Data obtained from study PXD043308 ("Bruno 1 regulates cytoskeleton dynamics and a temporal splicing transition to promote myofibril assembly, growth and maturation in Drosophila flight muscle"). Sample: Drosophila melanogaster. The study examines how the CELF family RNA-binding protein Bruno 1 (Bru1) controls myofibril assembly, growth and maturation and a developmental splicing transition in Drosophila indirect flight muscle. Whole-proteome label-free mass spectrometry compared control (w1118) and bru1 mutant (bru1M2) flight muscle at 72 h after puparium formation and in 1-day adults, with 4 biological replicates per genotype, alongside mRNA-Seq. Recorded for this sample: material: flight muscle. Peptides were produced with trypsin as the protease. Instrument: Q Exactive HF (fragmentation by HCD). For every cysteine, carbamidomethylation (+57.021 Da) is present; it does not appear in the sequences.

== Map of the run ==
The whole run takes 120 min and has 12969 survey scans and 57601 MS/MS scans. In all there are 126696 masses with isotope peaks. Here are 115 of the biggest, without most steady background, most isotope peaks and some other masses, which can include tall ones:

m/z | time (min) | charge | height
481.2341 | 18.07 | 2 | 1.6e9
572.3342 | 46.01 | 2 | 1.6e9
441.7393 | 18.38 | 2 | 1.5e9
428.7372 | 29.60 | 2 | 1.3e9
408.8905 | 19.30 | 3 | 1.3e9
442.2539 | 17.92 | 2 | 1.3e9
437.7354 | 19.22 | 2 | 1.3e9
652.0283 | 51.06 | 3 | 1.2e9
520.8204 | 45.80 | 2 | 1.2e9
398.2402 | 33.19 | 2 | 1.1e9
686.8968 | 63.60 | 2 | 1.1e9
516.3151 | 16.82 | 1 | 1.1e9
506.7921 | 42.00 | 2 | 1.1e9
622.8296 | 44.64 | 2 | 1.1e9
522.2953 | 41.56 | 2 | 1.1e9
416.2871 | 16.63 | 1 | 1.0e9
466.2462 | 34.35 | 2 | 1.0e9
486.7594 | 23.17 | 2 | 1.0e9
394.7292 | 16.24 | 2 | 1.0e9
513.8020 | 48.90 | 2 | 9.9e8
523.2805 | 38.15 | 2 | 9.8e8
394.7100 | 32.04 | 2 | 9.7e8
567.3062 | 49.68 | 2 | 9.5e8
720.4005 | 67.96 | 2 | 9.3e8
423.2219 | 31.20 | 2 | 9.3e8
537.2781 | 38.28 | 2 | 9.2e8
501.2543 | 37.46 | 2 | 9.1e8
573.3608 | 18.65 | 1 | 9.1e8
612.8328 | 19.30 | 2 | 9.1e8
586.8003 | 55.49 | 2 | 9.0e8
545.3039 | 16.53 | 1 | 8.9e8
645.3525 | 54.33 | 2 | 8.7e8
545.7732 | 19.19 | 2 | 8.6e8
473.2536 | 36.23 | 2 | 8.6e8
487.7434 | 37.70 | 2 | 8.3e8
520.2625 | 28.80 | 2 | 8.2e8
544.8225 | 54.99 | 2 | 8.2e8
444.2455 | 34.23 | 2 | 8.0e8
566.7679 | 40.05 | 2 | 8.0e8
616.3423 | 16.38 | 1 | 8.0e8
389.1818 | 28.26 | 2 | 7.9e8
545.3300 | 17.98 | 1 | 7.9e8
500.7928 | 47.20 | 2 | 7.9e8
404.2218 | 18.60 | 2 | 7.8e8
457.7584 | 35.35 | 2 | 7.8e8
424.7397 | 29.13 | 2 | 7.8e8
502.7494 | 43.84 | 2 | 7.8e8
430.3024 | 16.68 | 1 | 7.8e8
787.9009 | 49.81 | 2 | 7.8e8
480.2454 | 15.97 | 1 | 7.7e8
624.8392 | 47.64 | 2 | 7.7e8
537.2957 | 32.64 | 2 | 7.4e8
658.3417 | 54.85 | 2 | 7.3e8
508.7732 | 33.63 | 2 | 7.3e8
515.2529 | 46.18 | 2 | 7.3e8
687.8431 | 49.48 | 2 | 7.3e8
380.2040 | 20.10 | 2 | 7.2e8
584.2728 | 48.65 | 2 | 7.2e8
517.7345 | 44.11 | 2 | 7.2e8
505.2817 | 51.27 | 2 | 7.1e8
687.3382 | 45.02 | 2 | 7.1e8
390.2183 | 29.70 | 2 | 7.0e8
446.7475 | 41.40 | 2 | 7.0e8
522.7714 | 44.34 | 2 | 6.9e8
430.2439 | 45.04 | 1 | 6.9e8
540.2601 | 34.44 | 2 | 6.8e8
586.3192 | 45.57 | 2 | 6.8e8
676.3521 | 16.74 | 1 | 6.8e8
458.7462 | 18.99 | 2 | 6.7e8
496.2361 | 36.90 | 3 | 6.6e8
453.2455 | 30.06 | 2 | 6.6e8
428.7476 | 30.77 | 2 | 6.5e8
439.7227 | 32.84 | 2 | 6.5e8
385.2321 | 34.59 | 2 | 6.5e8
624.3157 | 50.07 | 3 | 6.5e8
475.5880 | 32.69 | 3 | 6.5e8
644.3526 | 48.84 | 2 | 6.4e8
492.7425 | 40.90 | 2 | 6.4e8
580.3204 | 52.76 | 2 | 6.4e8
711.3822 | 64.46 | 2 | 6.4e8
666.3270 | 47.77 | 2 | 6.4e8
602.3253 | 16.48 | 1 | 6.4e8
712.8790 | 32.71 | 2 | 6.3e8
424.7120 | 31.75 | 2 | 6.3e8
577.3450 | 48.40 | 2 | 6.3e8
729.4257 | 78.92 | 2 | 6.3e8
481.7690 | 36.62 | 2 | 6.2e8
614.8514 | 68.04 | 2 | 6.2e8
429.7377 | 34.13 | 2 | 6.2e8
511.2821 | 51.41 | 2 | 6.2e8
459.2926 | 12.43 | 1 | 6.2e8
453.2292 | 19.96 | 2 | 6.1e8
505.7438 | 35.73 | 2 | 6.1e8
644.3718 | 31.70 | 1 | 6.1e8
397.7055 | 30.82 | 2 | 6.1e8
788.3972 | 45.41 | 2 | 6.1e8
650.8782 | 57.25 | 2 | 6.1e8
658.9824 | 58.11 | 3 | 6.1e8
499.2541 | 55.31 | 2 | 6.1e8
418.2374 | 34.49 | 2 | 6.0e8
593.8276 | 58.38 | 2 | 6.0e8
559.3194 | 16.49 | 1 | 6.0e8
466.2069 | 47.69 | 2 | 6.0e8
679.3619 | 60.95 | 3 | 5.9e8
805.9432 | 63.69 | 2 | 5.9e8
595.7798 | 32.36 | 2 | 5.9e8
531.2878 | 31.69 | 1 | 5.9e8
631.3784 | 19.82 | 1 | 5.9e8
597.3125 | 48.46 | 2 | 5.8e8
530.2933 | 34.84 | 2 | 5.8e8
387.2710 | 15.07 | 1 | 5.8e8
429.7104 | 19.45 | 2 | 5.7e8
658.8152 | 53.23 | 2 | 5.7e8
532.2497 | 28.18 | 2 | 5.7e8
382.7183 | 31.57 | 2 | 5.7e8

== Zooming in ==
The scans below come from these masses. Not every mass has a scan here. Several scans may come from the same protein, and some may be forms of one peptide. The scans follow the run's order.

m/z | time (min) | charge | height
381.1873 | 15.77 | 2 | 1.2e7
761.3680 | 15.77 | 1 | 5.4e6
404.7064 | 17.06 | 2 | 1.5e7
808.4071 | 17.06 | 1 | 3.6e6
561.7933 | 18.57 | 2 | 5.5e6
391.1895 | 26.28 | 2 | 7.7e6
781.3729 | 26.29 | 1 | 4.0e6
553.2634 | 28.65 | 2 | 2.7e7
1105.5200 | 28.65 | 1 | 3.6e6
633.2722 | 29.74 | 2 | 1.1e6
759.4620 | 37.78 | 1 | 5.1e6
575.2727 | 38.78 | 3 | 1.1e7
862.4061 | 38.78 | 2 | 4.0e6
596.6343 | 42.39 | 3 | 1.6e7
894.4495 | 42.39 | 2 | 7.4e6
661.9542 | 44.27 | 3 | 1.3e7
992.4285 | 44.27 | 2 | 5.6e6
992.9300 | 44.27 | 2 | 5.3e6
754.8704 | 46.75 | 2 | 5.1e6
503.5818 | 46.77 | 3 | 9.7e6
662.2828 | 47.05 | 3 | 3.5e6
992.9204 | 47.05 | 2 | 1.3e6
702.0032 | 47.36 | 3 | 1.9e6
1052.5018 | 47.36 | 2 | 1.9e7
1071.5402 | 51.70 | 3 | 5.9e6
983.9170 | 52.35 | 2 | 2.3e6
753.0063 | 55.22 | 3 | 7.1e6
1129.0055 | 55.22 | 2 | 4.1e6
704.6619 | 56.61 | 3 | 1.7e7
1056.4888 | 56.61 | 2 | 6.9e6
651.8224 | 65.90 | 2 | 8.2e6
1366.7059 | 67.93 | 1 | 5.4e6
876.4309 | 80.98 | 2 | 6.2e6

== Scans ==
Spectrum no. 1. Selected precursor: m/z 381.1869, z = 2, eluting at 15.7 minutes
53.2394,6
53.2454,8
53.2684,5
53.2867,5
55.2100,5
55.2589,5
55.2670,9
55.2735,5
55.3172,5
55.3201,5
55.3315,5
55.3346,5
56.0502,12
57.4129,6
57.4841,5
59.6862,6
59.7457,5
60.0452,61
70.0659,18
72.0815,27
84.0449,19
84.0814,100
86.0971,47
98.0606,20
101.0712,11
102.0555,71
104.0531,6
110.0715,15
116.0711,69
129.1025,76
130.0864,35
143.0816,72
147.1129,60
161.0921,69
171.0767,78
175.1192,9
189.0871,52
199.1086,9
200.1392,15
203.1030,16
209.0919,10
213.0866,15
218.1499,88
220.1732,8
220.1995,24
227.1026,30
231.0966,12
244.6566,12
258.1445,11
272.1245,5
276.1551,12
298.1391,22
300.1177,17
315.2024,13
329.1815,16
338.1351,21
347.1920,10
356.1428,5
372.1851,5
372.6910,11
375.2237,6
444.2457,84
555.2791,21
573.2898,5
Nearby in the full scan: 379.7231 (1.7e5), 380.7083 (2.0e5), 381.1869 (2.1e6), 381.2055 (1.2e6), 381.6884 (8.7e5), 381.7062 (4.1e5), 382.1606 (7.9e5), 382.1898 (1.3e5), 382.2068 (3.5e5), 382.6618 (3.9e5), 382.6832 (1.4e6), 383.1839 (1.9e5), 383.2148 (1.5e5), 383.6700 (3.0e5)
Hits:
1. STEPEAK: highly likely
Fragment ions:
a1: 60.0452
imm P: 70.0659
imm E-H2O: 84.0449
imm K-NH3: 84.0814
imm E: 102.0555
y1-H2O: 129.1025
y1-NH3: 130.0864
y1: 147.1129
a2: 161.0921
b2-H2O: 171.0767
b2: 189.0871
internal-EP-CO: 199.1086
y2-H2O: 200.1392
internal-TE-CO: 203.1030
internal-EP-H2O: 209.0919
internal-TE-H2O: 213.0866
y2: 218.1499
internal-EP: 227.1026
internal-TE: 231.0966
internal-PEA: 298.1391
b3-H2O: 300.1177
y3-H2O: 329.1815
internal-EPE-H2O: 338.1351
y3: 347.1920
internal-EPE: 356.1428
precursor-H2O++: 372.1851
y4: 444.2457
y5-H2O: 555.2791
y5: 573.2898

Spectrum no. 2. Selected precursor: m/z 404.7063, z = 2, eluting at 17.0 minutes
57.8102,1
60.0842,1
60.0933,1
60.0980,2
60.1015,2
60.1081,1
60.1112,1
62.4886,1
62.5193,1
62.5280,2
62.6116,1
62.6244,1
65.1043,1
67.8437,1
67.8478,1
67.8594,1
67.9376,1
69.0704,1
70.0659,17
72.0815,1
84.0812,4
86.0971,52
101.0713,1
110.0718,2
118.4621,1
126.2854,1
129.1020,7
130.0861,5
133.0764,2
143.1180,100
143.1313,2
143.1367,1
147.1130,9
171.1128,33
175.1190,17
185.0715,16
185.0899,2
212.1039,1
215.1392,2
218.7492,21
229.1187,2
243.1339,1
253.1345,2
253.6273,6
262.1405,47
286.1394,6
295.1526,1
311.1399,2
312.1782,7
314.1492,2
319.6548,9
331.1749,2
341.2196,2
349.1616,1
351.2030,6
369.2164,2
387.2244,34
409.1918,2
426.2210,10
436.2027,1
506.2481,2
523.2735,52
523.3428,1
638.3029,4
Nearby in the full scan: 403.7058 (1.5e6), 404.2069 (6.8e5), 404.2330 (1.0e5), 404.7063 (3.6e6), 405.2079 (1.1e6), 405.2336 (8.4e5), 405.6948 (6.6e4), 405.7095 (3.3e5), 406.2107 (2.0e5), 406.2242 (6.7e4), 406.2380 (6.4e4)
Hits:
1. GLDPNHR: almost certain
Fragment ions:
imm P: 70.0659
imm L/I: 86.0971
imm H: 110.0718
a2: 143.1180
b2: 171.1128
y1: 175.1190
internal-PN: 212.1039
internal-LD: 229.1187
y4-NH3++: 253.6273
y4++: 262.1405
b3: 286.1394
y2-NH3: 295.1526
y5-NH3++: 311.1399
y2: 312.1782
y5++: 319.6548
internal-PNH: 349.1616
y3-NH3: 409.1918
y3: 426.2210
y4-NH3: 506.2481
y4: 523.2735
y5: 638.3029

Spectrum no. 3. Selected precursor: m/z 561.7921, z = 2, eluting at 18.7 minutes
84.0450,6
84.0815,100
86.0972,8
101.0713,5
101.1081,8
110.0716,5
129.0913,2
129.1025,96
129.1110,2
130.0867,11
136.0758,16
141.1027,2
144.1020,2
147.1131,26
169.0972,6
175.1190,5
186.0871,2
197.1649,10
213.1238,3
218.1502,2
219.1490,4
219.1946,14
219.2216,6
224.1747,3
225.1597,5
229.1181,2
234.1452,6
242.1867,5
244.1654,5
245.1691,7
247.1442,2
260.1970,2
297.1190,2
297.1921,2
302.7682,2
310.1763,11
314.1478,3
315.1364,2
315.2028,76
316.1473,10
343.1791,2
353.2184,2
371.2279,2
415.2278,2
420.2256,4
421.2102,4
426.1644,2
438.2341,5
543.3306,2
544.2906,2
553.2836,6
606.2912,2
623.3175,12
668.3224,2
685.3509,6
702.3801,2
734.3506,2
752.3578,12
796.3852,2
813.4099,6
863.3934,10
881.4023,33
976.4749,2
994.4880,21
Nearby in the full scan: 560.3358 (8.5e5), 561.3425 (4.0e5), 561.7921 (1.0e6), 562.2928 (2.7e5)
Hits:
1. KLEEGQQYK: almost certain
Fragment ions:
imm E-H2O: 84.0450
imm K-NH3: 84.0815
imm L/I: 86.0972
imm Q: 101.0713
a1: 101.1081
y1-H2O: 129.1025
y1-NH3: 130.0867
imm Y: 136.0758
y1: 147.1131
b2-H2O: 224.1747
b2-NH3: 225.1597
b2: 242.1867
y2: 310.1763
internal-GQQ: 314.1478
b6++: 343.1791
b3-H2O: 353.2184
b3: 371.2279
y3-H2O: 420.2256
y3-NH3: 421.2102
y3: 438.2341
precursor-NH3++: 553.2836
y5-NH3: 606.2912
y5: 623.3175
b6-NH3: 668.3224
b6: 685.3509
y6-H2O: 734.3506
y6: 752.3578
b7-NH3: 796.3852
b7: 813.4099
y7-H2O: 863.3934
y7: 881.4023
b8: 976.4749
y8: 994.4880

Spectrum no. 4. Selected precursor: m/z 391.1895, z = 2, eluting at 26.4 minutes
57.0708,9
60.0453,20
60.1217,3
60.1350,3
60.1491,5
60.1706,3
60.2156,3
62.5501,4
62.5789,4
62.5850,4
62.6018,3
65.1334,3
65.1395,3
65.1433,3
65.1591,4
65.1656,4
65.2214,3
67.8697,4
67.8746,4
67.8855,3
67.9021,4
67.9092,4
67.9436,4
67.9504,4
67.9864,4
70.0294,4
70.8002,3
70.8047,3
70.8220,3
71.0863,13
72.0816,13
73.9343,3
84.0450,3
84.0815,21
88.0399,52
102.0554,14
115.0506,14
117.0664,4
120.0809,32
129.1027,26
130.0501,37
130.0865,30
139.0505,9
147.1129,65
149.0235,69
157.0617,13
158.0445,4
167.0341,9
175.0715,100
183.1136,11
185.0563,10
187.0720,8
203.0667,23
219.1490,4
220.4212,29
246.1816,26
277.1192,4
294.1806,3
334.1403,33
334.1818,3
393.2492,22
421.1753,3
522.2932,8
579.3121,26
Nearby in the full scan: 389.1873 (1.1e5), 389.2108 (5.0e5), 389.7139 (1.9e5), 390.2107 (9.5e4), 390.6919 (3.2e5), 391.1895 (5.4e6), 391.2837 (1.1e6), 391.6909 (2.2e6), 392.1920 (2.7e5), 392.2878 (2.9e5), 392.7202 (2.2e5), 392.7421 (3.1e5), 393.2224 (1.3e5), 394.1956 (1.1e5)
Hits:
1. DSGEFVK: almost certain
Fragment ions:
imm S: 60.0453
imm V: 72.0816
imm E-H2O: 84.0450
imm K-NH3: 84.0815
a1: 88.0399
imm E: 102.0554
imm F: 120.0809
y1-H2O: 129.1027
y1-NH3: 130.0865
y1: 147.1129
a2: 175.0715
b2-H2O: 185.0563
internal-GE: 187.0720
b2: 203.0667
y2: 246.1816
internal-EF: 277.1192
internal-GEF: 334.1403
y3: 393.2492
internal-SGEF: 421.1753
y4: 522.2932
y5: 579.3121

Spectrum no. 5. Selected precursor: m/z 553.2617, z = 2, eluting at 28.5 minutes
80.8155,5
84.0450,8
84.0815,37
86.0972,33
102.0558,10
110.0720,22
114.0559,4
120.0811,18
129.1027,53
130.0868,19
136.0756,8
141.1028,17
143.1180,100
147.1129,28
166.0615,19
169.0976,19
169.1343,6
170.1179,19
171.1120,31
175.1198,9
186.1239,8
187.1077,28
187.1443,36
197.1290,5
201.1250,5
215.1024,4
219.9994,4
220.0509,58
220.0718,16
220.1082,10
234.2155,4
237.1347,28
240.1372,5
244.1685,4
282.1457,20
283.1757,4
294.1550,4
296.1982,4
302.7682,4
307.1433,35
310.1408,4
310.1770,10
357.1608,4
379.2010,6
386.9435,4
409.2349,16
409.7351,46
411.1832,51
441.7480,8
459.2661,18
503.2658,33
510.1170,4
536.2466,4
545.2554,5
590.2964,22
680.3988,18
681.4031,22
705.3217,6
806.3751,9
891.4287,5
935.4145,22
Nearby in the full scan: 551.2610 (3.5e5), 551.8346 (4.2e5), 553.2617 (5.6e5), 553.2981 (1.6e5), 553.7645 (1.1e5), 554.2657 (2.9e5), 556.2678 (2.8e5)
Hits:
1. AVETDSPVCK: almost certain
Fragment ions:
imm E-H2O: 84.0450
imm K-NH3: 84.0815
imm E: 102.0558
y1-H2O: 129.1027
y1-NH3: 130.0868
a2: 143.1180
y1: 147.1129
b2: 171.1120
b3-H2O: 282.1457
y2: 307.1433
internal-PVC: 357.1608
y4: 503.2658
y5: 590.2964
y6: 705.3217
y7: 806.3751
y8: 935.4145

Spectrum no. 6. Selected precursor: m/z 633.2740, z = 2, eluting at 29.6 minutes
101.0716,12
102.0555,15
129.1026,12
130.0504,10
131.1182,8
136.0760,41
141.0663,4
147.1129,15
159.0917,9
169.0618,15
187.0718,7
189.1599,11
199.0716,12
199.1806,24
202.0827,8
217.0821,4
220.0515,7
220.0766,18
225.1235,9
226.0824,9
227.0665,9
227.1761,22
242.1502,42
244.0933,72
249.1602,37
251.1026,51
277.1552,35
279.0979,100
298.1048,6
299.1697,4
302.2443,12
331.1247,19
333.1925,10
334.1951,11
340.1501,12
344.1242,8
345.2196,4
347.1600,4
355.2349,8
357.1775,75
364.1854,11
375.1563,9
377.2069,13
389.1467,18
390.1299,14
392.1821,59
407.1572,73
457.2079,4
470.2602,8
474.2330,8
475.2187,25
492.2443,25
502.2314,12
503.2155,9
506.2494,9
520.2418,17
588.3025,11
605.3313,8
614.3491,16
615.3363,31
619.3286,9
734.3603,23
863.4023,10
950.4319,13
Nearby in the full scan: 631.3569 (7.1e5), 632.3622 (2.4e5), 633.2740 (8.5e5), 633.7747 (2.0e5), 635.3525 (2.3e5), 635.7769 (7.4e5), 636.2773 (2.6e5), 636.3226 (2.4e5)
Hits:
1. EGESEDLETEK: highly likely
Fragment ions:
a1: 102.0555
y1-H2O: 129.1026
y1: 147.1129
b2-H2O: 169.0618
b2: 187.0718
b3-H2O: 298.1048
y3: 377.2069
y4: 506.2494
y5: 619.3286
y6: 734.3603
y7: 863.4023
y8: 950.4319

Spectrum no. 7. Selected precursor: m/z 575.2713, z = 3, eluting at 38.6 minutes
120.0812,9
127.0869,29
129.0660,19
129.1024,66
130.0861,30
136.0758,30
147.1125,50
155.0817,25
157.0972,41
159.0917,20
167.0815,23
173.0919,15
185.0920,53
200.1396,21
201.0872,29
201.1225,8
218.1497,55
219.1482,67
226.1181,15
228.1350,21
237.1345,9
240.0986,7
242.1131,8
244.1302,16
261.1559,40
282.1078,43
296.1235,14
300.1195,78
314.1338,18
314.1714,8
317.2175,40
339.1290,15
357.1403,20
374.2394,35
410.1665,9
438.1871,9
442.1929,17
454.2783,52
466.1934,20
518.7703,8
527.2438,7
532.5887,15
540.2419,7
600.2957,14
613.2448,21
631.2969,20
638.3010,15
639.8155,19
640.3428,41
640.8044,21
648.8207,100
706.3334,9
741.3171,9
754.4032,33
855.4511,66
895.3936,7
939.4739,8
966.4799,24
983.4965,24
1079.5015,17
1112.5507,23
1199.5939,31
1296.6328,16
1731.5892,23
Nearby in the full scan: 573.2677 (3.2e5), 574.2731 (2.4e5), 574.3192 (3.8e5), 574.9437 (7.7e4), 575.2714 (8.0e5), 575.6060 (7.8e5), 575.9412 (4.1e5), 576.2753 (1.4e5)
Hits:
1. AGPSDPSEQTNWHVAK: almost certain
Fragment ions:
internal-GP-CO: 127.0869
b2: 129.0660
y1-H2O: 129.1024
y1-NH3: 130.0861
y1: 147.1125
internal-GP: 155.0817
internal-PS-CO: 157.0972
imm W: 159.0917
internal-PS-H2O: 167.0815
internal-PS: 185.0920
y2-H2O: 200.1396
y2-NH3: 201.1225
y2: 218.1497
b3: 226.1181
internal-HV: 237.1345
internal-GPS: 242.1131
internal-PSD-H2O: 282.1078
internal-PSE-H2O: 296.1235
internal-PSD: 300.1195
internal-PSE: 314.1338
y3: 317.2175
internal-GPSD: 357.1403
b5-H2O: 410.1665
internal-NWH: 438.1871
internal-PSEQ: 442.1929
y4: 454.2783
y14+++: 532.5887
y10++: 600.2957
internal-PSDPSE: 613.2448
y11-H2O++: 639.8155
y11++: 648.8207
y12++: 706.3334
b8: 741.3171
y6: 754.4032
y7: 855.4511
y8-NH3: 966.4799
y8: 983.4965
y9: 1112.5507
y10: 1199.5939
y11: 1296.6328

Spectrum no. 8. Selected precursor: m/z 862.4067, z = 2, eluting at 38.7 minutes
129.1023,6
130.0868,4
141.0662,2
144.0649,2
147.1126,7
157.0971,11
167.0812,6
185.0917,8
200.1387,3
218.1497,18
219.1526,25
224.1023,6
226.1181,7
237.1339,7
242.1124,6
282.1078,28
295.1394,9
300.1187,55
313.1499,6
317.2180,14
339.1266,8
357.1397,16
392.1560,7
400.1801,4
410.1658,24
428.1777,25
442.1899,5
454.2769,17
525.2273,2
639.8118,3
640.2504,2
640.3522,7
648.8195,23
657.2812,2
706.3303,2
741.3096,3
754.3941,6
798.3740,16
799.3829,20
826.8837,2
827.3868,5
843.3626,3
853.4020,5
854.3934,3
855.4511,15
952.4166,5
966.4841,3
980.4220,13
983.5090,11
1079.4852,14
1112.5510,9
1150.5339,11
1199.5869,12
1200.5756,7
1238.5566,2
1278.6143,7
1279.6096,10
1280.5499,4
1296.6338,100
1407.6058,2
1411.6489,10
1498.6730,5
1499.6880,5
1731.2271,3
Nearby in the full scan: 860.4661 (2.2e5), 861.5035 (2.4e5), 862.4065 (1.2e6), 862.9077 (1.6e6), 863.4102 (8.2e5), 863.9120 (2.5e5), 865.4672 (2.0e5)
The same neutral mass as scan 7, at another charge and at about the same time. Shared peaks include that scan's y6, y7, y8, y9, y10, y11, y11++ and y12++.
Hits:
1. AGPSDPSEQTNWHVAK: almost certain
Fragment ions:
y1-H2O: 129.1023
y1-NH3: 130.0868
y1: 147.1126
internal-PS-CO: 157.0971
internal-PS-H2O: 167.0812
internal-PS: 185.0917
y2-H2O: 200.1387
y2: 218.1497
internal-GPS-H2O: 224.1023
b3: 226.1181
internal-HV: 237.1339
internal-GPS: 242.1124
internal-PSD-H2O: 282.1078
b4-H2O: 295.1394
internal-PSD: 300.1187
b4: 313.1499
y3: 317.2180
internal-GPSD: 357.1397
a5: 400.1801
b5-H2O: 410.1658
b5: 428.1777
internal-PSEQ: 442.1899
y4: 454.2769
b6: 525.2273
y11-H2O++: 639.8118
y5: 640.3522
y11++: 648.8195
internal-PSEQTN: 657.2812
y12++: 706.3303
b8: 741.3096
y6: 754.3941
y14++: 798.3740
y15++: 826.8837
precursor-H2O++: 853.4020
y7: 855.4511
b10-H2O: 952.4166
y8-NH3: 966.4841
y8: 983.5090
y9: 1112.5510
y10: 1199.5869
y11-H2O: 1278.6143
y11-NH3: 1279.6096
y11: 1296.6338
b13: 1407.6058
y12: 1411.6489
y13: 1498.6730
y13 isotope: 1499.6880

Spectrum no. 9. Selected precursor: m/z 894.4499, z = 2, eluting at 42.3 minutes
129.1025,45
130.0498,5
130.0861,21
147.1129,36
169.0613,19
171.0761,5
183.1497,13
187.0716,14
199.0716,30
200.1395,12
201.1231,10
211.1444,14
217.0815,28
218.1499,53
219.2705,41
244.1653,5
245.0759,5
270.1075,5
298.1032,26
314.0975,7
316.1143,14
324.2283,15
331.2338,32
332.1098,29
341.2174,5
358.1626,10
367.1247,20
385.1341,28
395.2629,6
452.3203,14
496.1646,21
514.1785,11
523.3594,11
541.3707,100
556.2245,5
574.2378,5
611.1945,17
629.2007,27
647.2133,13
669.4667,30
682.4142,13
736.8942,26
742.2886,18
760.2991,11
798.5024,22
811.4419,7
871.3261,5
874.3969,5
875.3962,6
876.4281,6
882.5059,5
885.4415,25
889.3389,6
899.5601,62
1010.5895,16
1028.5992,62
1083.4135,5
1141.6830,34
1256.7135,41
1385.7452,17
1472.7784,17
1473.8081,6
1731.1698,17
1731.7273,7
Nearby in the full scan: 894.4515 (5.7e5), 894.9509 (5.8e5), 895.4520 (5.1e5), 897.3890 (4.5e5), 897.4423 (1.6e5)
Relative to scan 6, the neutral mass is about 522.35 Da heavier. Recurring here: scan 6's b2 and y1. Shifted by that mass: that scan's y3 to 899.5601 (y8 here), y4 to 1028.5992 (y9 here), y5 to 1141.6830 (y10 here), y6 to 1256.7135 (y11 here), y7 to 1385.7452 (y12 here).
Hits:
1. EGESEDLETEKPIIAK: almost certain
Fragment ions:
y1-H2O: 129.1025
y1-NH3: 130.0861
y1: 147.1129
b2-H2O: 169.0613
internal-PI-CO: 183.1497
b2: 187.0716
internal-ES-H2O: 199.0716
y2-H2O: 200.1395
y2-NH3: 201.1231
internal-PI: 211.1444
internal-ES: 217.0815
y2: 218.1499
internal-ED: 245.0759
b3-H2O: 298.1032
internal-SED-H2O: 314.0975
b3: 316.1143
internal-PII: 324.2283
y3: 331.2338
internal-SED: 332.1098
internal-EDL: 358.1626
b4-H2O: 385.1341
internal-PIIA: 395.2629
internal-KPII: 452.3203
b5-H2O: 514.1785
y5: 541.3707
b6-H2O: 629.2007
b6: 647.2133
y6: 669.4667
y13++: 736.8942
b7-H2O: 742.2886
b7: 760.2991
y7: 798.5024
b8-H2O: 871.3261
precursor-H2O++: 885.4415
b8: 889.3389
y8: 899.5601
y9-H2O: 1010.5895
y9: 1028.5992
y10: 1141.6830
y11: 1256.7135
y12: 1385.7452
y13: 1472.7784

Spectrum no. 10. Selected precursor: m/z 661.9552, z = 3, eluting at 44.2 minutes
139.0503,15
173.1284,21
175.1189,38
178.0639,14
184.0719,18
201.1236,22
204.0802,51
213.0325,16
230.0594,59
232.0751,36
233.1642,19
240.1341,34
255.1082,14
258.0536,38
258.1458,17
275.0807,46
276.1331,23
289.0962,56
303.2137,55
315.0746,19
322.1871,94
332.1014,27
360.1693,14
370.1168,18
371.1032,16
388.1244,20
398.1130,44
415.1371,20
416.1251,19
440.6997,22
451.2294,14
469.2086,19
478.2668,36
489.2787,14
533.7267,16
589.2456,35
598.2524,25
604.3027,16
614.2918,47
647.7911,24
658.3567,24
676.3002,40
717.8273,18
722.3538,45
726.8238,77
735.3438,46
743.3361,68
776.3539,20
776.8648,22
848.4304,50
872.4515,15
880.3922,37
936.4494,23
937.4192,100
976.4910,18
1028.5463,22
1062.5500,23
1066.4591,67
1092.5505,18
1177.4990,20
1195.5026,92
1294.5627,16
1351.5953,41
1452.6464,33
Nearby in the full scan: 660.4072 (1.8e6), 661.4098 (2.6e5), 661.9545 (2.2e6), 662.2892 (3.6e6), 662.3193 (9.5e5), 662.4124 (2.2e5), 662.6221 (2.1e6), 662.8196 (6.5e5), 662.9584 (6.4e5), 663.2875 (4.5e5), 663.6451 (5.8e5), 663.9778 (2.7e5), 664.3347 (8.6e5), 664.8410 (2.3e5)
Hits:
1. CNGTVTGVEEGHEYEFR: almost certain
Fragment ions:
internal-TV-CO: 173.1284
y1: 175.1189
internal-TV: 201.1236
internal-GTV-H2O: 240.1341
b2-NH3: 258.0536
internal-GTV: 258.1458
b2: 275.0807
b3-NH3: 315.0746
y2: 322.1871
b3: 332.1014
b4-H2O: 415.1371
b4-NH3: 416.1251
y6++: 440.6997
y3: 451.2294
y7++: 469.2086
y8++: 533.7267
y9-H2O++: 589.2456
y9++: 598.2524
y4: 614.2918
y10++: 647.7911
y11++: 676.3002
y12-H2O++: 717.8273
y12++: 726.8238
y5: 743.3361
y13++: 776.3539
y6: 880.3922
y7: 937.4192
y8: 1066.4591
y9-H2O: 1177.4990
y9: 1195.5026
y10: 1294.5627
y11: 1351.5953
y12: 1452.6464
Another precursor seems to contribute: CAGVDVPM[Oxidation]PYAK, 2+, precursor 662.31. Ions: b2 232.0751, b3 289.0962, y4 478.2668, y6 722.3538, y8 936.4494

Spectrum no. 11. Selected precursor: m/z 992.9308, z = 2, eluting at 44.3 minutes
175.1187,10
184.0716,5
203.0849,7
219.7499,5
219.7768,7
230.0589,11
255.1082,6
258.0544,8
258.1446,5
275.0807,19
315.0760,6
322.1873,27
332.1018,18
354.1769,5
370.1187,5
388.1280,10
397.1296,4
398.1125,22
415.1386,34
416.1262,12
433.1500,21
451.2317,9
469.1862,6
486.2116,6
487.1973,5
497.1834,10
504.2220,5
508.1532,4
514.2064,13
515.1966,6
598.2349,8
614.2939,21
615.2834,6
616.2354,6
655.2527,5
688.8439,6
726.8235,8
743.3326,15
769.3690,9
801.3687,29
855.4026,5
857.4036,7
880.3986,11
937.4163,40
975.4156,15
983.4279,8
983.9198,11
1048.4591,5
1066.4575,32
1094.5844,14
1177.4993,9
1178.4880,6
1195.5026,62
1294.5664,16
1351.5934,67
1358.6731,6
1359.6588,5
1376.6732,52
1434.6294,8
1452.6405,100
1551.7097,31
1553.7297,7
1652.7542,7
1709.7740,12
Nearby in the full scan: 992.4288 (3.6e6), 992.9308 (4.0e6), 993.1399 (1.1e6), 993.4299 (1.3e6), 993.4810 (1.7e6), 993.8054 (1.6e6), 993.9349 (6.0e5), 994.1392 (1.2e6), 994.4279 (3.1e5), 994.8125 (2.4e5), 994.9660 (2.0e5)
Hits:
1. CNGTVTGVEEGHEYEFR isolated at M+1: almost certain
Fragment ions:
y1: 175.1187
b2-NH3: 258.0544
internal-GTV: 258.1446
b2: 275.0807
b3-NH3: 315.0760
y2: 322.1873
b3: 332.1018
b4-H2O: 415.1386
b4-NH3: 416.1262
b4: 433.1500
y3: 451.2317
internal-GHEY: 487.1973
b5-H2O: 514.2064
b5-NH3: 515.1966
y4: 614.2939
b6-NH3: 616.2354
y12++: 726.8235
y5: 743.3326
y6: 880.3986
y7: 937.4163
precursor-H2O++: 983.4279
precursor-NH3++: 983.9198
y8: 1066.4575
y9-H2O: 1177.4993
y9: 1195.5026
y10: 1294.5664
y11: 1351.5934
y12-H2O: 1434.6294
y12: 1452.6405
y13: 1551.7097
y14: 1652.7542
y15: 1709.7740

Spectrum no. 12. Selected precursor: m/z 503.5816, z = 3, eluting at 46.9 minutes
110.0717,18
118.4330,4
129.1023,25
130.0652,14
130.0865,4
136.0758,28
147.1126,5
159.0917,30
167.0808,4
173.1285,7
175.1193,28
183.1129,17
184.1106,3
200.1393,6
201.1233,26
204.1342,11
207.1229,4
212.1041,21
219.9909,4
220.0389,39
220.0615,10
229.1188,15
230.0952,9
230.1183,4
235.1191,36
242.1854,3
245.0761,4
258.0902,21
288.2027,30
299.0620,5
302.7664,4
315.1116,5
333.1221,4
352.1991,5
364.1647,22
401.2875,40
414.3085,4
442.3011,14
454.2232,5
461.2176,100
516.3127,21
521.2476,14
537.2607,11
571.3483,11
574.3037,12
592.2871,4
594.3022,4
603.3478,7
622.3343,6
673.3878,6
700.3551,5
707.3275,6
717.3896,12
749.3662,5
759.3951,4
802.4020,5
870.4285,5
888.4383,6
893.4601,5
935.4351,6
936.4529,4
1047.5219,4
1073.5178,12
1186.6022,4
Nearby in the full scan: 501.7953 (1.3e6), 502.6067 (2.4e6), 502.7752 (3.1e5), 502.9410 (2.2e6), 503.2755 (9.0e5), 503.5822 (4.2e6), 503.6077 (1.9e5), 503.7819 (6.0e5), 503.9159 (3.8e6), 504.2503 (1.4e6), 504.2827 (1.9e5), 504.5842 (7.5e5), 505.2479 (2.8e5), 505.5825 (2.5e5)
Hits:
1. LDPHTGQWLPCGK: almost certain
Fragment ions:
imm H: 110.0717
y1-H2O: 129.1023
y1-NH3: 130.0865
y1: 147.1126
imm W: 159.0917
a2: 201.1233
y2: 204.1342
b2: 229.1188
internal-PCG: 315.1116
y3: 364.1647
y4: 461.2176
internal-PHTGQ: 521.2476
y5: 574.3037
y10++: 592.2871
internal-PHTGQW: 707.3275
y7: 888.4383
b8: 935.4351

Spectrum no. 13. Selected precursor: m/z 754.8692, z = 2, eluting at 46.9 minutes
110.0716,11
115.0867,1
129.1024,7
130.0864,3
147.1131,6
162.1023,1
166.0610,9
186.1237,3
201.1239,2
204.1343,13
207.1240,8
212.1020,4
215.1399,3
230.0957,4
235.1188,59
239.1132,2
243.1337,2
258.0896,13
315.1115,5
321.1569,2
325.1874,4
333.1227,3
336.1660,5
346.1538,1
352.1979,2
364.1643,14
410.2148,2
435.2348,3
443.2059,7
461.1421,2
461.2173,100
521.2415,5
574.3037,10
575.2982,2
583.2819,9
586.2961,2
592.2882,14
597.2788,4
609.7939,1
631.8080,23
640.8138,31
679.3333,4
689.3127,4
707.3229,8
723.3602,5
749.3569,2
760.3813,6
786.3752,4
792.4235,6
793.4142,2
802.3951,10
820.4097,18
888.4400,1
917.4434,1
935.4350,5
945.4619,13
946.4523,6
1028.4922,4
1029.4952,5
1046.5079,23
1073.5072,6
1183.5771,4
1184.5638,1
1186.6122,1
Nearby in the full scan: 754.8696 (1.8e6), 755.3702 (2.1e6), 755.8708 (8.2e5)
The same neutral mass as scan 12, at another charge and at about the same time. The peaks in common include that scan's b8, y1, y2, y3, y4, y5, y7 and y10++.
Hits:
1. LDPHTGQWLPCGK: almost certain
Fragment ions:
imm H: 110.0716
y1-H2O: 129.1024
y1-NH3: 130.0864
y1: 147.1131
y2-H2O: 186.1237
a2: 201.1239
y2: 204.1343
internal-PH-CO: 207.1240
internal-PC-CO: 230.0957
internal-PH: 235.1188
internal-HT: 239.1132
internal-PC: 258.0896
internal-PCG: 315.1115
internal-PHT: 336.1660
y3-H2O: 346.1538
y3: 364.1643
y4-H2O: 443.2059
y4: 461.2173
y5: 574.3037
y10-H2O++: 583.2819
y10++: 592.2882
y11-H2O++: 631.8080
y11++: 640.8138
internal-PHTGQW: 707.3229
b7: 749.3569
y6: 760.3813
y7: 888.4400
b8: 935.4350
y8: 945.4619
y9-H2O: 1028.4922
y9-H2O isotope: 1029.4952
y9: 1046.5079
y10: 1183.5771

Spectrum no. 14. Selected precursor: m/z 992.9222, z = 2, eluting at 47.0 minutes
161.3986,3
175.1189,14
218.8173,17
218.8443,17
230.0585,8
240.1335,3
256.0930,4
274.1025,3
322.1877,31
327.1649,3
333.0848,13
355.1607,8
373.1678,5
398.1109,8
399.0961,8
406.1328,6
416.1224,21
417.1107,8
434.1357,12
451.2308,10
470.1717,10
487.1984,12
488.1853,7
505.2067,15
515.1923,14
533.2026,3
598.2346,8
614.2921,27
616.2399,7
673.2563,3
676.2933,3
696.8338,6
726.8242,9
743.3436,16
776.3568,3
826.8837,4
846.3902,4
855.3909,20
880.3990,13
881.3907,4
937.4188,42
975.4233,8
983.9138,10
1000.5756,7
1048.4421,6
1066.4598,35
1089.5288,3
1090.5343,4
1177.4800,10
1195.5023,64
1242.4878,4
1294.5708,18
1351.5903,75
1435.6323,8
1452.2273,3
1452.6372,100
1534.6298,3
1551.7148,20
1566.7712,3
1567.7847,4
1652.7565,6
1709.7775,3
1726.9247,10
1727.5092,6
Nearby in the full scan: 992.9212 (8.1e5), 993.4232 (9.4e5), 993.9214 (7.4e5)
Compared with scan 10, the neutral mass is about 0.99 Da heavier. Shared peaks include scan 10's y8, y9, y10, y11, y11++, y12, y12++ and y13++. Moved by the same mass: scan 10's b3 to 333.0848.
Hits:
1. CN[Deamidated]GTVTGVEEGHEYEFR: almost certain
Fragment ions:
y1: 175.1189
internal-N[Deamidated]GT-H2O: 256.0930
internal-N[Deamidated]GT: 274.1025
y2: 322.1877
b3: 333.0848
b4-H2O: 416.1224
b4-NH3: 417.1107
b4: 434.1357
y3: 451.2308
a5: 505.2067
b5-H2O: 515.1923
b5: 533.2026
y4: 614.2921
b6-H2O: 616.2399
b7-H2O: 673.2563
y11++: 676.2933
y12++: 726.8242
y5: 743.3436
y13++: 776.3568
y14++: 826.8837
y15-H2O++: 846.3902
y15++: 855.3909
y6: 880.3990
y7: 937.4188
precursor-H2O++: 983.9138
y8: 1066.4598
y9-H2O: 1177.4800
y9: 1195.5023
y10: 1294.5708
y11: 1351.5903
y12: 1452.6372
b14: 1534.6298
y13: 1551.7148
y14: 1652.7565
y15: 1709.7775

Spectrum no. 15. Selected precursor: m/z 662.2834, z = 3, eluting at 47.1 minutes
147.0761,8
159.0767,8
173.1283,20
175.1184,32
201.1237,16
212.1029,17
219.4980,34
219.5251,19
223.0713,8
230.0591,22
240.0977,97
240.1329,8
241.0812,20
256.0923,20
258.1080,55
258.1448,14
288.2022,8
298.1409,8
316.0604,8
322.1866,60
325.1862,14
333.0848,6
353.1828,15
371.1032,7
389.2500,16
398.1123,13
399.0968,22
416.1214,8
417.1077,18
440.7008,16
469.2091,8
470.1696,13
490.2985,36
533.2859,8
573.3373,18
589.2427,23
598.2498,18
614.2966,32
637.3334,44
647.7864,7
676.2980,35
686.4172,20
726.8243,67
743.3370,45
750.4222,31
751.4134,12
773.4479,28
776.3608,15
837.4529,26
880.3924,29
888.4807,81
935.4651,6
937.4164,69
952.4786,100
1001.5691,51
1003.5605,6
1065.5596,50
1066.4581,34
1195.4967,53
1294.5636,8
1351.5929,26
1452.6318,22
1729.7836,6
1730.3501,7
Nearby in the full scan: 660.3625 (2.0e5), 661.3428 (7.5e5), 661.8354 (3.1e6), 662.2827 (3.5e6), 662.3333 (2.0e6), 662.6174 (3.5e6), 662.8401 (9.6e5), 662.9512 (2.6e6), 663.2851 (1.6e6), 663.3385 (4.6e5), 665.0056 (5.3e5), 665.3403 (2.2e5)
Same neutral mass as scan 14, at another charge and at about the same time. Recurring here: scan 14's y8, y9, y10, y11, y11++, y12, y12++ and y13++.
Hits:
1. CN[Deamidated]GTVTGVEEGHEYEFR: almost certain
Fragment ions:
y1: 175.1184
internal-GTV-H2O: 240.1329
internal-GTV: 258.1448
b3-NH3: 316.0604
y2: 322.1866
b3: 333.0848
b4-H2O: 416.1214
b4-NH3: 417.1077
y6++: 440.7008
y7++: 469.2091
y9-H2O++: 589.2427
y9++: 598.2498
y4: 614.2966
y10++: 647.7864
y11++: 676.2980
y12++: 726.8243
y5: 743.3370
y13++: 776.3608
y6: 880.3924
y7: 937.4164
y8: 1066.4581
y9: 1195.4967
y10: 1294.5636
y11: 1351.5929
y12: 1452.6318

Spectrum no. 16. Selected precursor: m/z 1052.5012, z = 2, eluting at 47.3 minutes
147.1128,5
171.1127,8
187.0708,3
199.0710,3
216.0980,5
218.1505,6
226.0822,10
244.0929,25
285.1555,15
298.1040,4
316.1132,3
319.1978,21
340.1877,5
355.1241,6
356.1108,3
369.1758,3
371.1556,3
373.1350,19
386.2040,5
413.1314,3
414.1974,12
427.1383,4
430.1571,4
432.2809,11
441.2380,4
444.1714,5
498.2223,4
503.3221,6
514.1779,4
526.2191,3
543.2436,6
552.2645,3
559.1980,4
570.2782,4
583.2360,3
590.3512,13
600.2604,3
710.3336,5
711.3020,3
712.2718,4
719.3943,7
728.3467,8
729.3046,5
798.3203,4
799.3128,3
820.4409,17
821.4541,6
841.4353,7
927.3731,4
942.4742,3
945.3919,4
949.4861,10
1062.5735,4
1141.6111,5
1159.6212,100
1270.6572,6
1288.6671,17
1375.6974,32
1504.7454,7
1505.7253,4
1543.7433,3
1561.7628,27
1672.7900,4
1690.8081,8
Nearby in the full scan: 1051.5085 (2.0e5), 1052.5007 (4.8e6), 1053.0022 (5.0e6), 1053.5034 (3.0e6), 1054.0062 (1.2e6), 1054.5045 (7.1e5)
Hits:
1. AVNEEGESEPLETESAITAK: almost certain
Fragment ions:
y1: 147.1128
b2: 171.1127
internal-EG: 187.0708
internal-NE-CO: 216.0980
y2: 218.1505
internal-NE-H2O: 226.0822
internal-NE: 244.0929
b3: 285.1555
internal-EEG-H2O: 298.1040
internal-EEG: 316.1132
y3: 319.1978
internal-EPL: 340.1877
internal-NEE-H2O: 355.1241
internal-NEE: 373.1350
a4: 386.2040
b4: 414.1974
internal-NEEG: 430.1571
y4: 432.2809
internal-PLET: 441.2380
y5: 503.3221
b5-NH3: 526.2191
b5: 543.2436
internal-PLETE: 570.2782
b6-NH3: 583.2360
y6: 590.3512
b6: 600.2604
b7-H2O: 711.3020
b7-NH3: 712.2718
y7: 719.3943
b7: 729.3046
b8-H2O: 798.3203
b8-NH3: 799.3128
y8: 820.4409
b9-H2O: 927.3731
b9: 945.3919
y9: 949.4861
y10: 1062.5735
y11-H2O: 1141.6111
y11: 1159.6212
y12-H2O: 1270.6572
y12: 1288.6671
y13: 1375.6974
y14: 1504.7454
y15-H2O: 1543.7433
y15: 1561.7628
y16-H2O: 1672.7900
y16: 1690.8081

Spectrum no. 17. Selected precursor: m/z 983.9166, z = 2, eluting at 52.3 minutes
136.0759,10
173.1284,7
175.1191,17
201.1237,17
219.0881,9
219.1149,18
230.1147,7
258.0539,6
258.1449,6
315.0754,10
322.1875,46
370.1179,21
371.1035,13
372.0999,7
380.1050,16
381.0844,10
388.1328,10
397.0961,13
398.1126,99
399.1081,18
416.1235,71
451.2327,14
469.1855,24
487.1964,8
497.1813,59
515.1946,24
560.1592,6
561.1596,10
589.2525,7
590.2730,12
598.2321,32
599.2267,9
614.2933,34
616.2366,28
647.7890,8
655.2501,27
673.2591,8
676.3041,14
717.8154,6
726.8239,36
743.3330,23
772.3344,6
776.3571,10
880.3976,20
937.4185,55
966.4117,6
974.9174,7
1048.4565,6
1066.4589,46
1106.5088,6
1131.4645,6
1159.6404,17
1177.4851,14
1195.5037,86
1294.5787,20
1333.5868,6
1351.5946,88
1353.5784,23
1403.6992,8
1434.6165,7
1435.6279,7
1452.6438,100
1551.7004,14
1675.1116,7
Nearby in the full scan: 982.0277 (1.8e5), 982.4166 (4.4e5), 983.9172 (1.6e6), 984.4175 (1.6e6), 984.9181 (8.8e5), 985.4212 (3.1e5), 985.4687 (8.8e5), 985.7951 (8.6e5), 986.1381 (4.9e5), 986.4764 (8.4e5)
Against scan 10, this peptide measures about 17.03 Da lighter. Recurring here: that scan's y9, y10, y10++, y11, y11++, y12, y12++ and y13++. Shifted by that mass: that scan's b2 to 258.0539, b3 to 315.0754.
Hits:
1. CN[Ammonia-loss]GTVTGVEEGHEYEFR: more likely than not
Fragment ions:
imm Y: 136.0759
internal-TV-CO: 173.1284
y1: 175.1191
internal-TV: 201.1237
b2: 258.0539
internal-GTV: 258.1449
b3: 315.0754
y2: 322.1875
b4-H2O: 398.1126
b4: 416.1235
y3: 451.2327
a5: 487.1964
b5-H2O: 497.1813
b5: 515.1946
y9-H2O++: 589.2525
b6-H2O: 598.2321
y4: 614.2933
b6: 616.2366
y10++: 647.7890
b7-H2O: 655.2501
b7: 673.2591
y11++: 676.3041
y12-H2O++: 717.8154
y12++: 726.8239
y5: 743.3330
b8: 772.3344
y13++: 776.3571
y6: 880.3976
y7: 937.4185
precursor-H2O++: 974.9174
y8-H2O: 1048.4565
y8: 1066.4589
y9-H2O: 1177.4851
y9: 1195.5037
y10: 1294.5787
y11-H2O: 1333.5868
y11: 1351.5946
y12-H2O: 1434.6165
y12-NH3: 1435.6279
y12: 1452.6438
y13: 1551.7004

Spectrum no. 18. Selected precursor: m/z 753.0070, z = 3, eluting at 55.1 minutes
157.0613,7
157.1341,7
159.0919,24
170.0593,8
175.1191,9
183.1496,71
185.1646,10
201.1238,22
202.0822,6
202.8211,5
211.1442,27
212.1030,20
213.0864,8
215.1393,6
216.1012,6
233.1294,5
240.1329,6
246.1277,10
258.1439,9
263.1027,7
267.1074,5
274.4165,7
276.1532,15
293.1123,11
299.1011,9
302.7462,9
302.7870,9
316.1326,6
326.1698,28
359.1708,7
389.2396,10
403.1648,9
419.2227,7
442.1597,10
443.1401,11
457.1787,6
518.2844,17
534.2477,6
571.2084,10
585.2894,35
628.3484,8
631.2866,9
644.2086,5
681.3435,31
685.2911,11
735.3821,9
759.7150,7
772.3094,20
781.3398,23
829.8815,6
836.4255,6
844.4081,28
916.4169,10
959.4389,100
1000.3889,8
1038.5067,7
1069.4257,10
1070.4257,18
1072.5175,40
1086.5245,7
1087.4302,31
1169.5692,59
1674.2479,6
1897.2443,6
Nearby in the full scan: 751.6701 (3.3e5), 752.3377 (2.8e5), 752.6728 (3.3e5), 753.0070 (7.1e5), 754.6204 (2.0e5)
Hits:
1. WEKPDDDGGSPIDYYEIEK isolated at M+1: almost certain
Fragment ions:
imm W: 159.0919
internal-PI-CO: 183.1496
internal-GGS: 202.0822
internal-PI: 211.1442
internal-PD: 213.0864
y2-H2O: 258.1439
y2: 276.1532
internal-YE: 293.1123
b2: 316.1326
internal-PID: 326.1698
y3: 389.2396
internal-DYY: 442.1597
internal-PDDD: 443.1401
y4: 518.2844
y9++: 585.2894
y5: 681.3435
internal-PIDYYE: 781.3398
y6: 844.4081
y7: 959.4389
b9: 1000.3889
b10-H2O: 1069.4257
b10-H2O isotope: 1070.4257
y8: 1072.5175
b10: 1087.4302
y9: 1169.5692

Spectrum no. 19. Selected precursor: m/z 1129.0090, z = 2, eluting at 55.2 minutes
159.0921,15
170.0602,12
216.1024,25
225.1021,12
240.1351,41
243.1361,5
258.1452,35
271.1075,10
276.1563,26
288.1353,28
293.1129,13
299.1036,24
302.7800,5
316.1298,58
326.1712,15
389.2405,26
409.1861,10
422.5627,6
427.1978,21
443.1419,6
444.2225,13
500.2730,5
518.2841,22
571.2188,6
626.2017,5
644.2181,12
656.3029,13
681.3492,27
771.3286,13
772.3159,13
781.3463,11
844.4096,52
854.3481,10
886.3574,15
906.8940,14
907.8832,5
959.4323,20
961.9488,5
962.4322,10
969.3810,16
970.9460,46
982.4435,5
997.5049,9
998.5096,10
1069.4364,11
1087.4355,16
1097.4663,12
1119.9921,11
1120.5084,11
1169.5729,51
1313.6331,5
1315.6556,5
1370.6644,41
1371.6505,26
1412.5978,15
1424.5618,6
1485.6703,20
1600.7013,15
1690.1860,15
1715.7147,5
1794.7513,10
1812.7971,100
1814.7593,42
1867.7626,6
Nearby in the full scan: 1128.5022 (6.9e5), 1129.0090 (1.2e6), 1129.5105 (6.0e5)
Hits:
1. WEKPDDDGGSPIDYYEIEK isolated at M+1: almost certain
Fragment ions:
imm W: 159.0921
internal-EI: 243.1361
y2-H2O: 258.1452
y2: 276.1563
a2: 288.1353
internal-YE: 293.1129
b2: 316.1298
internal-PID: 326.1712
y3: 389.2405
b3-NH3: 427.1978
internal-PDDD: 443.1419
b3: 444.2225
y4-H2O: 500.2730
y4: 518.2841
b5: 656.3029
y5: 681.3492
b6: 771.3286
internal-PIDYYE: 781.3463
y6: 844.4096
b7: 886.3574
y16++: 906.8940
y7: 959.4323
y17-H2O++: 961.9488
y17-NH3++: 962.4322
y17++: 970.9460
b10-H2O: 1069.4364
b10: 1087.4355
precursor-NH3++: 1119.9921
y9: 1169.5729
y11: 1313.6331
y12: 1370.6644
b13: 1412.5978
y13: 1485.6703
y14: 1600.7013
y15: 1715.7147
y16-H2O: 1794.7513
y16: 1812.7971
b16: 1867.7626

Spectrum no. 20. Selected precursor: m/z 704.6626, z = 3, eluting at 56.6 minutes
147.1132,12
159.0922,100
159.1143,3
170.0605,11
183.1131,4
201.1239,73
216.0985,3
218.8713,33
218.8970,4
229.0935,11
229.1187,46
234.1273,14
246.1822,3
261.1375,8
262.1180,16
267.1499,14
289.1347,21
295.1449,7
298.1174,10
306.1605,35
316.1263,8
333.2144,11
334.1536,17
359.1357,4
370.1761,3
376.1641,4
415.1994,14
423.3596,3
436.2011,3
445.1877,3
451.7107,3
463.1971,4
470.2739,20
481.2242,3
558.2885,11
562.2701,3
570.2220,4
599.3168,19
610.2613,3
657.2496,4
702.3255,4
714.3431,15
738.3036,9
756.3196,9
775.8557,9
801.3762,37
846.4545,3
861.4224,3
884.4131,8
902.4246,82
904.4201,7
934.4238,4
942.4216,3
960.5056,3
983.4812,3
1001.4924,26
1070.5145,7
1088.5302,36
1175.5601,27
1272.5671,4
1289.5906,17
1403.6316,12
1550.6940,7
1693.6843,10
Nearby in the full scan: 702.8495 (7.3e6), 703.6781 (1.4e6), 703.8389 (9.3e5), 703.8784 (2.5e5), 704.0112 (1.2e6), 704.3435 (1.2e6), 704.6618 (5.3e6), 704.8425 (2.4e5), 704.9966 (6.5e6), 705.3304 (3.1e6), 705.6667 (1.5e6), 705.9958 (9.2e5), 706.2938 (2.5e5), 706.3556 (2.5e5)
Hits:
1. VEWFFNNSSVTSDEHSVK: almost certain
Fragment ions:
y1: 147.1132
imm W: 159.0922
a2: 201.1239
internal-NN: 229.0935
b2: 229.1187
y2: 246.1822
internal-FN: 262.1180
internal-FF-CO: 267.1499
internal-FF: 295.1449
internal-NNS-H2O: 298.1174
internal-WF-CO: 306.1605
internal-NNS: 316.1263
y3: 333.2144
internal-WF: 334.1536
internal-FNN: 376.1641
b3: 415.1994
internal-EWF-H2O: 445.1877
y8++: 451.7107
internal-EWF: 463.1971
y4: 470.2739
internal-WFF: 481.2242
b4: 562.2701
y5: 599.3168
y13++: 702.3255
y6: 714.3431
y14++: 775.8557
y7: 801.3762
y8-H2O: 884.4131
y8: 902.4246
y9-H2O: 983.4812
y9: 1001.4924
y10-H2O: 1070.5145
y10: 1088.5302
y11: 1175.5601
y12-NH3: 1272.5671
y12: 1289.5906
y13: 1403.6316

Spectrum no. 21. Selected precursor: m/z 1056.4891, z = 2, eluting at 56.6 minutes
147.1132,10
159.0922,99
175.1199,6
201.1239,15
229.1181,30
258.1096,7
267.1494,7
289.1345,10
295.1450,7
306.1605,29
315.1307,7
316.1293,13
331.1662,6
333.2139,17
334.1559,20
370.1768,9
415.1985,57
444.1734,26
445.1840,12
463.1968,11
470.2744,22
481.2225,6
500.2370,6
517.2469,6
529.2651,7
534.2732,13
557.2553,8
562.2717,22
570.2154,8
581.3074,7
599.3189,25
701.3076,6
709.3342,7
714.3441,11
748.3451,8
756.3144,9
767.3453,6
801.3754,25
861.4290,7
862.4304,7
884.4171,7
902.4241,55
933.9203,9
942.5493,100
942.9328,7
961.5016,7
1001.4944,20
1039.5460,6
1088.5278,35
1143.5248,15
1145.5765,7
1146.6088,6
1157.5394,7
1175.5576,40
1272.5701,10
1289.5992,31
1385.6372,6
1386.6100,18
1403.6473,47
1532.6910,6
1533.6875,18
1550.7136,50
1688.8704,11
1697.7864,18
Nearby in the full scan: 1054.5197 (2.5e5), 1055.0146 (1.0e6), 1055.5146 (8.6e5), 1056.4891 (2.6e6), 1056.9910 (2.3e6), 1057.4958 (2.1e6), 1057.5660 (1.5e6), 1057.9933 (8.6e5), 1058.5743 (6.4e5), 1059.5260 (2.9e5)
Same neutral mass as scan 20, at another charge and at about the same time. Shared peaks include scan 20's y6, y7, y8, y9, y10, y11, y12 and y13.
Hits:
1. VEWFFNNSSVTSDEHSVK: almost certain
Fragment ions:
y1: 147.1132
imm W: 159.0922
a2: 201.1239
b2: 229.1181
internal-FF-CO: 267.1494
internal-FF: 295.1450
internal-WF-CO: 306.1605
internal-EW: 316.1293
y3: 333.2139
internal-WF: 334.1559
b3: 415.1985
internal-EWF: 463.1968
y4: 470.2744
internal-WFF: 481.2225
a4: 534.2732
b4: 562.2717
y5-H2O: 581.3074
y5: 599.3189
b5: 709.3342
y6: 714.3441
y14-NH3++: 767.3453
y7: 801.3754
y8-H2O: 884.4171
y8: 902.4241
y16-NH3++: 933.9203
y9: 1001.4944
y10: 1088.5278
y11-H2O: 1157.5394
y11: 1175.5576
y12-NH3: 1272.5701
y12: 1289.5992
y13-H2O: 1385.6372
y13-NH3: 1386.6100
y13: 1403.6473
y14-H2O: 1532.6910
y14-NH3: 1533.6875
y14: 1550.7136
y15: 1697.7864

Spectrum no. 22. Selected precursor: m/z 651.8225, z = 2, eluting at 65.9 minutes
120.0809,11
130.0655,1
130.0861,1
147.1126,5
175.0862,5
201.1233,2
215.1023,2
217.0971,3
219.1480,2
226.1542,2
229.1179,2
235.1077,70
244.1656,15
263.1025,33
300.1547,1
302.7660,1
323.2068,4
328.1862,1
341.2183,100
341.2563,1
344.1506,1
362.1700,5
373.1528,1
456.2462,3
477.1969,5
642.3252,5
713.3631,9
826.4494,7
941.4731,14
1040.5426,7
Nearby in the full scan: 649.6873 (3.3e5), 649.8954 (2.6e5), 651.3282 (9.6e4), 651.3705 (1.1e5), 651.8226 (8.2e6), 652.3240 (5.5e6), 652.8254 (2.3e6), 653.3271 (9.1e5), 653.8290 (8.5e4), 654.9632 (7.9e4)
Hits:
1. DFVDLAWDPPK: almost certain
Fragment ions:
imm F: 120.0809
y1-NH3: 130.0861
y1: 147.1126
internal-DL-CO: 201.1233
internal-VD: 215.1023
y2-H2O: 226.1542
internal-DL: 229.1179
a2: 235.1077
y2: 244.1656
b2: 263.1025
internal-DLA: 300.1547
y3-H2O: 323.2068
internal-VDL: 328.1862
y3: 341.2183
b3: 362.1700
internal-AWD: 373.1528
y4: 456.2462
b4: 477.1969
y5: 642.3252
y6: 713.3631
y7: 826.4494
y8: 941.4731
y9: 1040.5426

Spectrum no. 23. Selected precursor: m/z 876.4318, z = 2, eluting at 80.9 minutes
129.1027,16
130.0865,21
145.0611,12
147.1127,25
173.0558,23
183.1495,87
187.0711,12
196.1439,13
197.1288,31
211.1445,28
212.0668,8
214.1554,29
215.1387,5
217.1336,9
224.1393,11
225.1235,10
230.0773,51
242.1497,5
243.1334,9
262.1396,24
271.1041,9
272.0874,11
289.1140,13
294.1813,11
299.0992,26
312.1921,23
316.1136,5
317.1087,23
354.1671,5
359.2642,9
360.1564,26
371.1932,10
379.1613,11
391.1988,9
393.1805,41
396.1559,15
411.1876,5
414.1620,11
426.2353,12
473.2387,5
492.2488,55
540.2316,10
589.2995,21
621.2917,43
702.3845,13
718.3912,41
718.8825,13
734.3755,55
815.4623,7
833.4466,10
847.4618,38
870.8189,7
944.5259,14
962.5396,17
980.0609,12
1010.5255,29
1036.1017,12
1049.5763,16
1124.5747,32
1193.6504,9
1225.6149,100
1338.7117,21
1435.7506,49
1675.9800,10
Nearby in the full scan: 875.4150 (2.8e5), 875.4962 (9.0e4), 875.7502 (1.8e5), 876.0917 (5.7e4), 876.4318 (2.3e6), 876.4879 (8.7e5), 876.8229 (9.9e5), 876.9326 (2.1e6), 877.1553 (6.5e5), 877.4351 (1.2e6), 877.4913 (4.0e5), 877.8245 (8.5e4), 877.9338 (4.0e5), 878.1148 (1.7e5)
Hits:
1. DGGSPITNYIIEVMDK: almost certain
Fragment ions:
y1-H2O: 129.1027
y1-NH3: 130.0865
a2: 145.0611
y1: 147.1127
b2: 173.0558
internal-PI-CO: 183.1495
internal-IT-H2O: 197.1288
internal-PI: 211.1445
b3-H2O: 212.0668
internal-IT: 215.1387
internal-IE-H2O: 225.1235
b3: 230.0773
internal-IE: 243.1334
y2: 262.1396
a4: 289.1140
internal-PIT-H2O: 294.1813
b4-H2O: 299.0992
internal-PIT: 312.1921
b4: 317.1087
internal-EVM: 360.1564
internal-TNY: 379.1613
internal-NYI: 391.1988
y3: 393.1805
b5-H2O: 396.1559
b5: 414.1620
internal-PITN: 426.2353
y4: 492.2488
internal-PITNY: 589.2995
y5: 621.2917
internal-PITNYI: 702.3845
y6: 734.3755
y7: 847.4618
y8: 1010.5255
y9: 1124.5747
y10: 1225.6149
y12: 1435.7506

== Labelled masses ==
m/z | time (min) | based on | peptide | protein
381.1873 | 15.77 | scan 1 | STEPEAK | Bent, isoform I (L0MN91)
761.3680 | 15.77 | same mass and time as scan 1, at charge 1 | STEPEAK | Bent, isoform I (L0MN91)
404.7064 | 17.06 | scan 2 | GLDPNHR | Bent, isoform I (L0MN91)
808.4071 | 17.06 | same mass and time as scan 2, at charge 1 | GLDPNHR | Bent, isoform I (L0MN91)
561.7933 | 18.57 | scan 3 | KLEEGQQYK | Bent, isoform I (L0MN91)
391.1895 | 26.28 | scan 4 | DSGEFVK | Bent, isoform I (L0MN91)
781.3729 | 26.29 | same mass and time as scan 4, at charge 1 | DSGEFVK | Bent, isoform I (L0MN91)
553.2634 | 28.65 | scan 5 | AVETDSPVCK | Bent, isoform I (L0MN91)
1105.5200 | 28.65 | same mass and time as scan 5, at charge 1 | AVETDSPVCK | Bent, isoform I (L0MN91)
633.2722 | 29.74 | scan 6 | EGESEDLETEK | Bent, isoform I (L0MN91)
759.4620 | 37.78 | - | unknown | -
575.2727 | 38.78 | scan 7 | AGPSDPSEQTNWHVAK | Bent, isoform I (L0MN91)
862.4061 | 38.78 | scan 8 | AGPSDPSEQTNWHVAK | Bent, isoform I (L0MN91)
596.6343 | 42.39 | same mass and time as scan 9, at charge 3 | EGESEDLETEKPIIAK | Bent, isoform I (L0MN91)
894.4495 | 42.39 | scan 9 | EGESEDLETEKPIIAK | Bent, isoform I (L0MN91)
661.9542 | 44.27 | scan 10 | CNGTVTGVEEGHEYEFR | Bent, isoform I (L0MN91)
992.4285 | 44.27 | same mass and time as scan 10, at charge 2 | CNGTVTGVEEGHEYEFR | Bent, isoform I (L0MN91)
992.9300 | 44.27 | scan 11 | CNGTVTGVEEGHEYEFR isolated at M+1 | Bent, isoform I (L0MN91)
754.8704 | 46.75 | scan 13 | LDPHTGQWLPCGK | Bent, isoform I (L0MN91)
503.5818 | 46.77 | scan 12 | LDPHTGQWLPCGK | Bent, isoform I (L0MN91)
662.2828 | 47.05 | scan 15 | CN[Deamidated]GTVTGVEEGHEYEFR | Bent, isoform I (L0MN91)
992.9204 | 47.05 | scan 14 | CN[Deamidated]GTVTGVEEGHEYEFR | Bent, isoform I (L0MN91)
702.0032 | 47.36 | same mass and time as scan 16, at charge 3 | AVNEEGESEPLETESAITAK | Bent, isoform I (L0MN91)
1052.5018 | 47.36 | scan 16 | AVNEEGESEPLETESAITAK | Bent, isoform I (L0MN91)
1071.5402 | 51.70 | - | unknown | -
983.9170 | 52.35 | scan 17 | CN[Ammonia-loss]GTVTGVEEGHEYEFR (uncertain) | Bent, isoform I (L0MN91), if the peptide is right
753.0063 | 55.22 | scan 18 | WEKPDDDGGSPIDYYEIEK isolated at M+1 | Bent, isoform I (L0MN91)
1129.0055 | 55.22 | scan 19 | WEKPDDDGGSPIDYYEIEK isolated at M+1 | Bent, isoform I (L0MN91)
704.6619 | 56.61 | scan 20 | VEWFFNNSSVTSDEHSVK | Bent, isoform I (L0MN91)
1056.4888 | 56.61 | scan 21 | VEWFFNNSSVTSDEHSVK | Bent, isoform I (L0MN91)
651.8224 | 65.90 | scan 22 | DFVDLAWDPPK | Bent, isoform I (L0MN91)
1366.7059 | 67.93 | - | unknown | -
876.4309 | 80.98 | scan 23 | DGGSPITNYIIEVMDK | Bent, isoform I (L0MN91)

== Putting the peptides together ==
- Scans 1, 2, 3, 4, 5, 6, 7, 8, 9, 10, 11, 12, 13, 14, 15, 16, 18, 19, 20, 21, 22 and 23: 15 peptides of Bent, isoform I (bt, L0MN91). These scans cover residues 3293-3299, 3306-3325, 3357-3389, 3394-3402, 3411-3426, 3464-3481, 3548-3586, 3606-3621, 3641-3651 and 3684-3700 of its 8866 residues. Scan 17 may belong here too.